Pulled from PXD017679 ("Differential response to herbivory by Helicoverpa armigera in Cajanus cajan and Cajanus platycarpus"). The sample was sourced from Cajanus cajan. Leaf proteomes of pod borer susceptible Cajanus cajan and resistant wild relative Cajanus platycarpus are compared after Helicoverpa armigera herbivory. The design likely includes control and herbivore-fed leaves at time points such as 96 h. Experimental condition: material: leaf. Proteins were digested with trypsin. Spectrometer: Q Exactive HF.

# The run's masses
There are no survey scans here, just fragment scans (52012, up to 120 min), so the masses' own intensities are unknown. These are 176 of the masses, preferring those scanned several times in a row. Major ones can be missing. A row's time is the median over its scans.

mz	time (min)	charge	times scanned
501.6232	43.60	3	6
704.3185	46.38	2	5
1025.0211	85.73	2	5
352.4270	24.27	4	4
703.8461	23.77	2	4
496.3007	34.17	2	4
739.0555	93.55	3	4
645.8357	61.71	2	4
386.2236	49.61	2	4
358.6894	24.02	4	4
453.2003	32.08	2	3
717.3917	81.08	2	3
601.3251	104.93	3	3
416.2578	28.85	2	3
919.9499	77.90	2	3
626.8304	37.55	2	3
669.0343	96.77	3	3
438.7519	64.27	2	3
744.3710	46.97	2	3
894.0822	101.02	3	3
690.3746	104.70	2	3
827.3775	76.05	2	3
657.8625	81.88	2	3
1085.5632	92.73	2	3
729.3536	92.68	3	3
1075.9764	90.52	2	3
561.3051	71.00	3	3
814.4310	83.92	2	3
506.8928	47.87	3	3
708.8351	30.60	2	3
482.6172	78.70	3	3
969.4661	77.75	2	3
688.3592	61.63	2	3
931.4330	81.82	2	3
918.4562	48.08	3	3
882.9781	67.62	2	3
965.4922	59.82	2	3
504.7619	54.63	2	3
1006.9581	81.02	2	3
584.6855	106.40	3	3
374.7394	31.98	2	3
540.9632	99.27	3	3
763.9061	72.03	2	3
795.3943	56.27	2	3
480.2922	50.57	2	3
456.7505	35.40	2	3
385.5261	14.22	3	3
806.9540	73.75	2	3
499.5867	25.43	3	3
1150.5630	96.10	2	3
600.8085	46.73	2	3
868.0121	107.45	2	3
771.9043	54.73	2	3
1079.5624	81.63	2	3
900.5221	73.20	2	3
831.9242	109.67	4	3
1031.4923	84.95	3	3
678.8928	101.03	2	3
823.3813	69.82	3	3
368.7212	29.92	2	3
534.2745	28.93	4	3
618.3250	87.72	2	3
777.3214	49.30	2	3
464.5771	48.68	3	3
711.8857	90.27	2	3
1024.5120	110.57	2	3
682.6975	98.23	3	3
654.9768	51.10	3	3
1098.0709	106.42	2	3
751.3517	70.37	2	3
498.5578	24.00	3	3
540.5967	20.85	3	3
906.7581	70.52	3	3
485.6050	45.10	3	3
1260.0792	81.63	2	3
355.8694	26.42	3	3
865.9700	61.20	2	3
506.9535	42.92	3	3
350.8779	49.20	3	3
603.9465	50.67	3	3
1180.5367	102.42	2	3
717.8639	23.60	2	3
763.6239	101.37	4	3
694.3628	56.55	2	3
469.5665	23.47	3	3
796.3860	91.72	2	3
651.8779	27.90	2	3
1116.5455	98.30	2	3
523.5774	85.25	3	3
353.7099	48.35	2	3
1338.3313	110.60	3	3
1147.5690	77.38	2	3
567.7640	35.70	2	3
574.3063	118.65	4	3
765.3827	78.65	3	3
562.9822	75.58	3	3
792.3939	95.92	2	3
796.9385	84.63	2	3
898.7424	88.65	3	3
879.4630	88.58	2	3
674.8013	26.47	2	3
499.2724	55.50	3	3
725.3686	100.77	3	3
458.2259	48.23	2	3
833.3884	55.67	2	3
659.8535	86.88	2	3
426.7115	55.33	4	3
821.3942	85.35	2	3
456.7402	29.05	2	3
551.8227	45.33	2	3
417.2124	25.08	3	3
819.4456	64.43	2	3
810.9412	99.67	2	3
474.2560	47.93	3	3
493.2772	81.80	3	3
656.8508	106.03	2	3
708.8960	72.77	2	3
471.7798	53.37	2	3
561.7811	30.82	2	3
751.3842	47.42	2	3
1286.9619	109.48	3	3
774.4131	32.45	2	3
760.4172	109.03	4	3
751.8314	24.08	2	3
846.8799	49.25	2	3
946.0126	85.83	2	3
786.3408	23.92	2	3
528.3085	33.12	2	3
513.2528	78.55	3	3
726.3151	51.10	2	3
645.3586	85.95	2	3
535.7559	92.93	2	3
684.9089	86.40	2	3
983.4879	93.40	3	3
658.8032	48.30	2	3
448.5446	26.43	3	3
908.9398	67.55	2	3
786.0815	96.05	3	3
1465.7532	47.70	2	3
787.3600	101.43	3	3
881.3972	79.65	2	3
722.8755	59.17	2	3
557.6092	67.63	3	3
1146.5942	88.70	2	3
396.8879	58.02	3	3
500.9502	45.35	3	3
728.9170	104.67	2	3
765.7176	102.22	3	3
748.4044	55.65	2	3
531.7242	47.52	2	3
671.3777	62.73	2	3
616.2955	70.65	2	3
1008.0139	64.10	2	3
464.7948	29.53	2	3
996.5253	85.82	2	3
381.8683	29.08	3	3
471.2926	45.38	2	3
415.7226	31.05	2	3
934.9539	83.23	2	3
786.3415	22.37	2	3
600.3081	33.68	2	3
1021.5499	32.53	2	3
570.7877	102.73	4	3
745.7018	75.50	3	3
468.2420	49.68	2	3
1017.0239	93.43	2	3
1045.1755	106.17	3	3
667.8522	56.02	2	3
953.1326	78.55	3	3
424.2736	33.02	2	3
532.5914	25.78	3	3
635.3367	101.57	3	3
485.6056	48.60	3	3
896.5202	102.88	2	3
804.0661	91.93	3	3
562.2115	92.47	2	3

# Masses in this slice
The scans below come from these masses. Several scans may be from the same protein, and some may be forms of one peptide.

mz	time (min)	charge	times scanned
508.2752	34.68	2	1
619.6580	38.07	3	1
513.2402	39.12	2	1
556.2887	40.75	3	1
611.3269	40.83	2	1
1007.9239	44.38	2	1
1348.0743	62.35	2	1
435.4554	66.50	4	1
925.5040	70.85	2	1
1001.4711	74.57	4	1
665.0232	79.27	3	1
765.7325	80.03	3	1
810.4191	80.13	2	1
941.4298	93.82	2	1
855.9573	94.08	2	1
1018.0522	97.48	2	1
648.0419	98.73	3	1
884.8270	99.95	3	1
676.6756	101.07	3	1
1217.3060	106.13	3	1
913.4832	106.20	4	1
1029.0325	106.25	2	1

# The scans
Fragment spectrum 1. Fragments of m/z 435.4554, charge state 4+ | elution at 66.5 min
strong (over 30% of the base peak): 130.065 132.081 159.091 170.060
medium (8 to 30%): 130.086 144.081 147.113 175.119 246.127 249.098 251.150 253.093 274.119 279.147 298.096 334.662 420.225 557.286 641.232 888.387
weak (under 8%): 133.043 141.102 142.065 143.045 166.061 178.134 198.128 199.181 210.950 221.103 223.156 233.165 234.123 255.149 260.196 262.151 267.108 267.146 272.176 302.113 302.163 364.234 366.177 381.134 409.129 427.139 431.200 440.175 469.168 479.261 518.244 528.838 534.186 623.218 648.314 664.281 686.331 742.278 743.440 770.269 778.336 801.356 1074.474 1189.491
Annotated peaks:
  130.09 y1-NH3
  133.04 immonium C(cam)
  147.11 y1
  159.09 immonium W
  260.20 y2
  272.18 a2
  279.15 y4²⁺
  334.66 y5-H2O²⁺
  364.23 int. ILH
  366.18 int. LHD
  409.13 int. EHC[+57.0215]-H2O
  420.23 y3
  427.14 int. EHC[+57.0215]
  431.20 p-NH3⁴⁺
  469.17 int. SDEH
  479.26 int. ILHD
  518.24 y12³⁺
  557.29 y4
  686.33 y5
  801.36 y6
  888.39 y7
  1074.47 y8
  1189.49 y9
Ranking: {"WILHDWSDEHC[+57.0215]LK": 0.99}

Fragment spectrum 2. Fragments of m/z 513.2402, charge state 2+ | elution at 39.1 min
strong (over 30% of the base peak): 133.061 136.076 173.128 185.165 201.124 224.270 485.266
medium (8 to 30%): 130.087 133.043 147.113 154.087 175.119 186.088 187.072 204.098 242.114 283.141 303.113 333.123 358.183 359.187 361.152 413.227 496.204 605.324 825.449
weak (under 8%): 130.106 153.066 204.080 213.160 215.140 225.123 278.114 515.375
Annotated peaks: no assignments
Ranking: no peptide assigned

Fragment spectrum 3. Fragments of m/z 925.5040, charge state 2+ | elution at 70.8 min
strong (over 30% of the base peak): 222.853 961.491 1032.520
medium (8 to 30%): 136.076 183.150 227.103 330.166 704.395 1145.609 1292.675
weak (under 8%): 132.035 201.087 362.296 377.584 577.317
Annotated peaks:
  330.17 int. SEI
  577.32 y5
  704.40 b6
  961.49 y9
  1032.52 y10
  1145.61 y11
  1292.68 y12
Ranking: {"KSEIVFIAPTGEEITSK at M+1": 0.90}

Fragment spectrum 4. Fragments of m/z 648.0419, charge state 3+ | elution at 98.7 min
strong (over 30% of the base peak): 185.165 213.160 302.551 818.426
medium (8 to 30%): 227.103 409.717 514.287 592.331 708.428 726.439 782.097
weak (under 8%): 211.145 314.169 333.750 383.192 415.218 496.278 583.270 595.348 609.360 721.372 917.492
Annotated peaks:
  185.17 a2
  213.16 b2
  227.10 int. PE
  314.17 int. VVD
  409.72 y8²⁺
  415.22 int. VDSI
  592.33 y6
  595.35 b6-H2O
  708.43 b7-H2O
  721.37 y7
  726.44 b7
  818.43 y8
  917.49 y9
Ranking: {"VIVVDSIVSIVPETTATAK": 0.90}

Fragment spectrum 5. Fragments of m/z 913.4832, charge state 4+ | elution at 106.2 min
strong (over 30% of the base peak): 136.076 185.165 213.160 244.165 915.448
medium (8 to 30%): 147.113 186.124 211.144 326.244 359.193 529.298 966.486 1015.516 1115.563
Annotated peaks:
  136.08 immonium Y
  147.11 y1
  185.17 a2
  186.12 int. GK
  211.14 int. PI
  213.16 b2
  244.17 y2
  326.24 b3
  359.19 y3
  529.30 y5
  915.45 y8
  1115.56 y10
Ranking: {"VLLVGTDTSC[+57.0215]YIGKPIVTNAVVYATVEEQGLDPK at M+1": 0.60}

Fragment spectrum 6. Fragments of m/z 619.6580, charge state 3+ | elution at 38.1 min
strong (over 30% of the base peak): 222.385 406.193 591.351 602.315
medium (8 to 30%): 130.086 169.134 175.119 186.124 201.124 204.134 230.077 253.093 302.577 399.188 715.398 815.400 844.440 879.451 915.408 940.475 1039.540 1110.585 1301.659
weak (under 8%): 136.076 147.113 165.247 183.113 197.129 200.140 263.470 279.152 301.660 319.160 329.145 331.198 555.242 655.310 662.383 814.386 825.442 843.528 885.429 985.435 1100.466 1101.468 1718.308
Annotated peaks:
  130.09 y1-NH3
  147.11 y1
  186.12 y2-H2O
  204.13 y2
  301.66 y6²⁺
  319.16 y3
  329.15 int. DNV
  399.19 b7-NH3²⁺
  406.19 y4
  602.32 y6
  715.40 y7
  814.39 b7
  815.40 y15²⁺
  844.44 y8
  879.45 y16²⁺
  885.43 b8
  1301.66 y12
Ranking: {"VKDNVEEAKEIPVSDGK": 0.99}

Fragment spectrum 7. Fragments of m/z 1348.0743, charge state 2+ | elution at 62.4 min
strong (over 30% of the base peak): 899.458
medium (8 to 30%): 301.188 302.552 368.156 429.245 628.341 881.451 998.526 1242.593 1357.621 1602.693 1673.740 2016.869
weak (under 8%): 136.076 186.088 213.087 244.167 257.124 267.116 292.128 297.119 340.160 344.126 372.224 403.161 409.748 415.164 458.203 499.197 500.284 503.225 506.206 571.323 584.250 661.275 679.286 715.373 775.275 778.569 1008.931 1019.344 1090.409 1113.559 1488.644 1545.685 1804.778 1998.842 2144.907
Annotated peaks: no assignments
Ranking: no confident match

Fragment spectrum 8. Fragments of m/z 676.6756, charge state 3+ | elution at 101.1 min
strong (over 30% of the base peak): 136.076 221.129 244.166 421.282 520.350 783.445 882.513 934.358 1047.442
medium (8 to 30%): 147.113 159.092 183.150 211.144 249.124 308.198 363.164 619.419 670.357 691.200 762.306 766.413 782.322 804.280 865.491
Annotated peaks:
  147.11 y1
  183.15 int. PL-CO
  211.14 int. PL
  221.13 a2
  244.17 y2
  249.12 b2
  308.20 int. PPL
  363.16 b3
  421.28 int. PPLL
  520.35 int. PPLLV
  619.42 int. PPLLVV
  670.36 b6
  762.31 y6
  766.41 b7-NH3
  783.45 b7
  882.51 b8
  934.36 y8
  1047.44 y9
Ranking: {"TFNPPLLVVIGDENC[+57.0215]DPK": 0.99}

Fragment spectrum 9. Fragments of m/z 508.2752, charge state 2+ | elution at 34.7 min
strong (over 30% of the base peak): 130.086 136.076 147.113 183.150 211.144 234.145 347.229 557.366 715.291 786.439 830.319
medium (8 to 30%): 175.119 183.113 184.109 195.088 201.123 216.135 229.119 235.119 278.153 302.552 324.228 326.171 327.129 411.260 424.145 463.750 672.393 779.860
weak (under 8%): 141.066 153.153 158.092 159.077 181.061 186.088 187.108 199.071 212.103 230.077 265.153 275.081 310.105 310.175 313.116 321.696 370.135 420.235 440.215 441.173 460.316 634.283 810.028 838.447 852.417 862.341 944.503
Annotated peaks:
  130.09 y1-NH3
  141.07 int. GT-H2O
  147.11 y1
  159.08 int. GT
  183.11 int. IS-H2O
  183.15 int. PI-CO
  201.12 int. IS
  211.14 int. PI
  212.10 b3-H2O
  216.14 y2-H2O
  230.08 int. ND
  234.15 y2
  324.23 int. PII
  326.17 int. DPI
  327.13 b4-NH3
  347.23 y3
  411.26 int. PIIS
  440.22 int. NDPI
  441.17 b5-H2O
  460.32 y4
  463.75 y9-H2O²⁺
  557.37 y5
  672.39 y6
  786.44 y7
  852.42 b9-NH3
  944.50 y9
Ranking: {"AGTNDPIISK": 0.99}

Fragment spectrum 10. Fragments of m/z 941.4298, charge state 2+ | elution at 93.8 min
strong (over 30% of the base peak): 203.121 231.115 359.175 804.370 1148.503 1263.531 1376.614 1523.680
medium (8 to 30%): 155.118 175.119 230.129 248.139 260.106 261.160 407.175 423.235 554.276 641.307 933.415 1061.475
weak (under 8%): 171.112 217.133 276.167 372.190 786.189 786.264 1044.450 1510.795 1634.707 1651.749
Annotated peaks:
  175.12 y1
  203.12 a2
  231.12 b2
  260.11 int. MQ
  261.16 int. FL
  276.17 y2
  359.18 b3
  407.18 int. MQF
  423.24 y3
  554.28 y4
  641.31 y5
  804.37 y6
  933.42 y7
  1044.45 y8-NH3
  1061.48 y8
  1148.50 y9
  1263.53 y10
  1376.61 y11
  1523.68 y12
  1634.71 y13-NH3
  1651.75 y13
Ranking: {"VMQFLDSQEYSMFTR": 0.99}

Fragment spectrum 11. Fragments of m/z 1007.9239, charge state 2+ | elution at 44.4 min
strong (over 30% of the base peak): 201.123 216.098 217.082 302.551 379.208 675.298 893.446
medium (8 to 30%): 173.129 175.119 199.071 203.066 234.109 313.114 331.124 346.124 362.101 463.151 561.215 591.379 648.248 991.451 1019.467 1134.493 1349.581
Annotated peaks:
  173.13 a2
  201.12 b2
  203.07 int. DS
  216.10 y2-H2O
  217.08 y2-NH3
  234.11 y2
  313.11 int. DSQ-H2O
  331.12 int. DSQ
  346.12 int. TED
  362.10 int. MDD
  463.15 int. TMDD
  648.25 y6-H2O
  675.30 b6
  1019.47 b9
  1134.49 b10
  1349.58 b12
Ranking: {"VTMDDLKSEDSQTEDSQS": 0.90}

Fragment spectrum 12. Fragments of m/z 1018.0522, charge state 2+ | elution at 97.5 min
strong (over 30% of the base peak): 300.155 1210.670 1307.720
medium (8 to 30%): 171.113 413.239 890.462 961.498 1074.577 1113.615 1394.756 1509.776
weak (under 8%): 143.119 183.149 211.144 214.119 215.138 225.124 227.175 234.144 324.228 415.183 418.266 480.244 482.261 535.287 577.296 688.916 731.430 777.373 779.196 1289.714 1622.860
Annotated peaks:
  143.12 a2
  171.11 b2
  227.18 int. LL
  234.14 y2
  300.16 b3
  413.24 b4
  415.18 int. GLDE
  418.27 y4
  480.24 int. PPGLD
  577.30 int. PPPGLD
  731.43 y7
  1113.62 y11
  1210.67 y12
  1289.71 y13-H2O
  1307.72 y13
  1394.76 y14
  1509.78 y15
  1622.86 y16
Ranking: {"LGELLDSPPPGLDEAIAISK": 0.99}

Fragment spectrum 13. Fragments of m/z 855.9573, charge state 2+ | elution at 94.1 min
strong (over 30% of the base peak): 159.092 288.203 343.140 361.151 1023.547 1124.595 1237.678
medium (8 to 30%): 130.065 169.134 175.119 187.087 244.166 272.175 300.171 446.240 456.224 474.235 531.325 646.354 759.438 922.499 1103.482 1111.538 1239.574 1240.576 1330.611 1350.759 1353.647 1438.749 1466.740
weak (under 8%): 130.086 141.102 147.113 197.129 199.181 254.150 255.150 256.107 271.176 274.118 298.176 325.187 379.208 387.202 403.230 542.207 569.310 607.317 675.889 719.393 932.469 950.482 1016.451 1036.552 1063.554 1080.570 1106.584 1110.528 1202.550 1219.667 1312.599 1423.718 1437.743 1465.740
Annotated peaks: no assignments
Ranking: no reliable match

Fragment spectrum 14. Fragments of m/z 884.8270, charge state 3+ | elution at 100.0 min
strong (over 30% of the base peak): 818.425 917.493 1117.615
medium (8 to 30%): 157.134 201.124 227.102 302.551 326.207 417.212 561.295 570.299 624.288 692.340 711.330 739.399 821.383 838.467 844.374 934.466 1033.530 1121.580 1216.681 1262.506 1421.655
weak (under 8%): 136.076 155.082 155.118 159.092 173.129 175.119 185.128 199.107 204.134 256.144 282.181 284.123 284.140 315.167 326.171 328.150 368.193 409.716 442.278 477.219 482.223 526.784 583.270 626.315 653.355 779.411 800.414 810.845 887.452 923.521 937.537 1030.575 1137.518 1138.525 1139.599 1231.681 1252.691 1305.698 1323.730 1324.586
Relative to scan 4, this peptide measures about 710.36 Da heavier. Recurring here: scan 4's y8, y8²⁺ and y9. Shifted by that mass: that scan's b2 to 923.52 (b9 here).
Annotated peaks:
  157.13 a2
  185.13 b2
  199.11 int. PE-CO
  201.12 y2-NH3
  227.10 int. PE
  282.18 b3
  326.17 int. VPE
  328.15 int. PET
  409.72 y8²⁺
  583.27 b6
  626.32 int. PEDGKV
  653.36 b13-H2O²⁺
  800.41 y8-H2O
  818.43 y8
  917.49 y9
  923.52 b9
  1030.58 y10
  1117.62 y11
  1216.68 y12
  1305.70 b13-H2O
Ranking: {"AIPEDGKVIVVDSIVSIVPETTATAK": 0.90}

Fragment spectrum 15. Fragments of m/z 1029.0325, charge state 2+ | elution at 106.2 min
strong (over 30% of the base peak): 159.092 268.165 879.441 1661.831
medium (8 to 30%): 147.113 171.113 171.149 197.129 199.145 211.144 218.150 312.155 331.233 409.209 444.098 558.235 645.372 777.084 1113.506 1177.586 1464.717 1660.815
Annotated peaks:
  147.11 y1
  159.09 immonium W
  171.15 a2
  197.13 int. PV
  199.15 b2
  218.15 y2
  312.16 int. PVD
  331.23 y3
  409.21 int. PPVD
  645.37 y5
  879.44 y15²⁺
  1177.59 y9
  1660.82 y14
  1661.83 y14+i
Ranking: {"VVTPPVDATTNWMWQLAK": 0.99}

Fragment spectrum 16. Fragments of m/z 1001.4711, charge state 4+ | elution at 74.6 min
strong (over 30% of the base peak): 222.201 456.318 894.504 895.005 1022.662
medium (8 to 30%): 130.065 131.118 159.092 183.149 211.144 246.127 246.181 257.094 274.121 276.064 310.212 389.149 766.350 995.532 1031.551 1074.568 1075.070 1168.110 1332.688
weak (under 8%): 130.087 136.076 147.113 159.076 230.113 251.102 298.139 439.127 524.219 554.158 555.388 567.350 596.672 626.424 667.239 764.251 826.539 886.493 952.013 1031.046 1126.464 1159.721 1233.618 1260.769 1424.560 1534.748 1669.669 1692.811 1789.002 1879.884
Annotated peaks:
  130.09 y1-NH3
  136.08 immonium Y
  147.11 y1
  159.08 int. SA
  159.09 immonium W
  183.15 int. PL-CO
  211.14 int. PL
  230.11 int. TQ
  246.13 a2
  246.18 y2
  274.12 b2
  276.06 int. C[+57.0215]D
  310.21 int. VPL
  389.15 b3
  439.13 int. C[+57.0215]DY
  456.32 y4
  554.16 int. C[+57.0215]DYD
  555.39 y5
  567.35 int. PVTVAV
  596.67 y17³⁺
  626.42 y6
  667.24 b5
  764.25 b6-H2O
  826.54 y8
  894.50 y17²⁺
  895.01 y17²⁺+i
  952.01 y18²⁺
  995.53 y19²⁺
  1022.66 y10
  1031.05 y20²⁺
  1031.55 y20²⁺+i
  1074.57 y21²⁺
  1075.07 y21²⁺+i
  1159.72 y11
  1260.77 y12
  1332.69 y25²⁺
  1669.67 b14
Ranking: {"LC[+57.0215]DYDDAQDKDTTQWSASDPSNTQTHPVTVAVPLVK": 0.99}

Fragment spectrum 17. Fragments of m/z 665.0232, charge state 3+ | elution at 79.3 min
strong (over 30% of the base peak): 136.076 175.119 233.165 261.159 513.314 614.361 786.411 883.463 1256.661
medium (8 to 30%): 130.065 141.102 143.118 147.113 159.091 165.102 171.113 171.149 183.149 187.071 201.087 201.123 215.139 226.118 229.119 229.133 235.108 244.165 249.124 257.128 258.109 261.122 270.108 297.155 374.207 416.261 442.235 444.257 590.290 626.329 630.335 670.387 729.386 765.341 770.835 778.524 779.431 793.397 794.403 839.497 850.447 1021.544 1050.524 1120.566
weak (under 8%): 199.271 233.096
Annotated peaks:
  136.08 immonium Y
  143.12 int. GL-CO
  171.11 int. GL
  175.12 y1
  226.12 int. PAG
  233.17 a2
  235.11 int. FS
  261.12 int. PY
  261.16 b2
  270.11 int. PGD
  374.21 int. PYL
  416.26 y4
  442.24 y9²⁺
  513.31 y5
  614.36 y6
  729.39 y7
  786.41 y8
  883.46 y9
  1256.66 y12
Ranking: {"IFFSNKPYLPGDTPAGLR": 0.99}

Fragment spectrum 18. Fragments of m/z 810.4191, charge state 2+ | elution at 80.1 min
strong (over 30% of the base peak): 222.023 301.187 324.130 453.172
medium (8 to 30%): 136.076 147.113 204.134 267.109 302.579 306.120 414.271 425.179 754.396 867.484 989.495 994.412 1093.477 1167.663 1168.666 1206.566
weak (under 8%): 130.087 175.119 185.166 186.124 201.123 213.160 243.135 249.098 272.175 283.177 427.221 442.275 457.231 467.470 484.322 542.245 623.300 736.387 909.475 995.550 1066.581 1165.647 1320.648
Annotated peaks: no assignments
Ranking: unknown

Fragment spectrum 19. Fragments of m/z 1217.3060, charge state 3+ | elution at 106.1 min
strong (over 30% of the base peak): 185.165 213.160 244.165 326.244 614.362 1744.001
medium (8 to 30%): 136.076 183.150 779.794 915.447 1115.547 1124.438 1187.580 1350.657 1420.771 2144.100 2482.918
Annotated peaks:
  136.08 immonium Y
  185.17 a2
  213.16 b2
  244.17 y2
  326.24 b3
  915.45 y8
Ranking: {"VLLVGTDTSC[+57.0215]YIGKPIVTNAVVYATVEEQGLDPK": 0.60}

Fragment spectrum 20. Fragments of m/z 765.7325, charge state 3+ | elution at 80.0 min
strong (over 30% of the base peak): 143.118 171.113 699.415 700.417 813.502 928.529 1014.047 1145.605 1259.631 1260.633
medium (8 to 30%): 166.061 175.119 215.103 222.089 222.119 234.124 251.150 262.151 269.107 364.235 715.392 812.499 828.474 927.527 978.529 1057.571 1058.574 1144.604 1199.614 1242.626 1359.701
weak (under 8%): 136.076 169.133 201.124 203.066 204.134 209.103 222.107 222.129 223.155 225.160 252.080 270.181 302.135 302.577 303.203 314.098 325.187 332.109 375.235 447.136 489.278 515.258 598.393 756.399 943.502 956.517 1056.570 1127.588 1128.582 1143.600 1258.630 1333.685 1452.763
Annotated peaks:
  175.12 y1
  269.11 b2
  715.39 y6
  828.47 y7
  943.50 y8
  978.53 y18²⁺
  1014.05 y19²⁺
  1452.76 y14
Ranking: {"MHASFIRPGGVAQDLPLGLC[+57.0215]R": 0.90}

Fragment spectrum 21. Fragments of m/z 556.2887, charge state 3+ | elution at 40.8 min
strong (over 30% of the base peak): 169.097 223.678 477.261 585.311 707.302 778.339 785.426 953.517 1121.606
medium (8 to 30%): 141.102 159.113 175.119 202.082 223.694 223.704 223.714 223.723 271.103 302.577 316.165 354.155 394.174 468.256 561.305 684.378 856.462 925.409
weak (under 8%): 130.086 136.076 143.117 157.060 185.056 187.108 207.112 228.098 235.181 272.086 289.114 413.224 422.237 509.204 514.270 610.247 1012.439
Annotated peaks:
  141.10 int. PA-CO
  159.11 int. SV-CO
  169.10 int. PA
  175.12 y1
  185.06 b2-NH3
  187.11 int. SV
  202.08 b2
  271.10 b3-H2O
  272.09 b3-NH3
  289.11 b3
  413.22 y3
  468.26 y9-H2O²⁺
  477.26 y9²⁺
  514.27 y4
  561.31 y11²⁺
  585.31 y5
  684.38 y6
  785.43 y7
  856.46 y8
  953.52 y9
  1121.61 y11
Ranking: {"SNSASVPAPATVATHTR": 0.99}

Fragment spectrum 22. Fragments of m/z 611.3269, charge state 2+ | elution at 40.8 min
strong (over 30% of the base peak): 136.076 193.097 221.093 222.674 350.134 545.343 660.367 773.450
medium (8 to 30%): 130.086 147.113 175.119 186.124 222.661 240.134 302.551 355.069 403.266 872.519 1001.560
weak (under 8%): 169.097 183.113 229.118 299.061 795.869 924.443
Annotated peaks: no assignments
Ranking: unknown

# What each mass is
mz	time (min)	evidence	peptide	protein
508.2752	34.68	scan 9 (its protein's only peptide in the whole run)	AGTNDPIISK	Peptidylprolyl isomerase domain and WD repeat-containing protein 1 (A0A151R6M6) (rests on one peptide)
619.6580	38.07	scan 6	VKDNVEEAKEIPVSDGK	MBD domain-containing protein (A0A151SH04)
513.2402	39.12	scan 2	no label	-
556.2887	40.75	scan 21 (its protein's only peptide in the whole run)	SNSASVPAPATVATHTR	Splicing factor 3 subunit 1 (A0A151U7U6) (rests on one peptide)
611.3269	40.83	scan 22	no label	-
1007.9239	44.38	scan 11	VTMDDLKSEDSQTEDSQS	50S ribosomal protein L21, chloroplastic (A0A151U5X4)
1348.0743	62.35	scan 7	no label	-
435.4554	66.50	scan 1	WILHDWSDEHC[+57.0215]LK	caffeate O-methyltransferase (A0A151TY80)
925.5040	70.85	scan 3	KSEIVFIAPTGEEITSK at M+1	MBD domain-containing protein (A0A151SH04)
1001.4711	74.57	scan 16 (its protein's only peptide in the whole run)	LC[+57.0215]DYDDAQDKDTTQWSASDPSNTQTHPVTVAVPLVK	Phytocyanin domain-containing protein (A0A151U1R4) (rests on one peptide)
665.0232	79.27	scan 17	IFFSNKPYLPGDTPAGLR	Lipoxygenase (A0A151S6U2)
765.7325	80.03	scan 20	MHASFIRPGGVAQDLPLGLC[+57.0215]R	NADH-ubiquinone oxidoreductase 49 kDa subunit (A0A151UE45)
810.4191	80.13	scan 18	no label	-
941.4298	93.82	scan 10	VMQFLDSQEYSMFTR	Arsenical pump-driving ATPase (A0A151SE77)
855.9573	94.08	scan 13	no label	-
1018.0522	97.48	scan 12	LGELLDSPPPGLDEAIAISK	Arsenical pump-driving ATPase (A0A151SE77)
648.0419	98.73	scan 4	VIVVDSIVSIVPETTATAK	caffeate O-methyltransferase (A0A151TY80)
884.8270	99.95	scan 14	AIPEDGKVIVVDSIVSIVPETTATAK	caffeate O-methyltransferase (A0A151TY80)
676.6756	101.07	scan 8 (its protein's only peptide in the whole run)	TFNPPLLVVIGDENC[+57.0215]DPK	Medium-chain-fatty-acid--CoA ligase (A0A151SSU8) (rests on one peptide)
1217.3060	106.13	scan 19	VLLVGTDTSC[+57.0215]YIGKPIVTNAVVYATVEEQGLDPK (uncertain)	50S ribosomal protein L21, chloroplastic (A0A151U5X4), if the peptide is right
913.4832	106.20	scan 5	VLLVGTDTSC[+57.0215]YIGKPIVTNAVVYATVEEQGLDPK at M+1 (uncertain)	50S ribosomal protein L21, chloroplastic (A0A151U5X4), if the peptide is right
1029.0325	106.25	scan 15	VVTPPVDATTNWMWQLAK	Lipoxygenase (A0A151S6U2)

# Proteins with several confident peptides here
- Scans 1, 4 and 14: 3 peptides of caffeate O-methyltransferase (KK1_011293, A0A151TY80). These scans cover residues 269-281 and 289-314 of its 366 residues.
- Scans 3 and 6: 2 peptides of MBD domain-containing protein (KK1_000215, A0A151SH04). These scans cover residues 38-54 and 235-251 of its 275 residues.
- Scans 10 and 12: 2 peptides of Arsenical pump-driving ATPase (KK1_025073, A0A151SE77). These scans cover residues 191-210 and 219-233 of its 411 residues.
- Scans 15 and 17: 2 peptides of Lipoxygenase (KK1_027740, A0A151S6U2). These scans cover residues 223-240 and 548-565 of its 922 residues.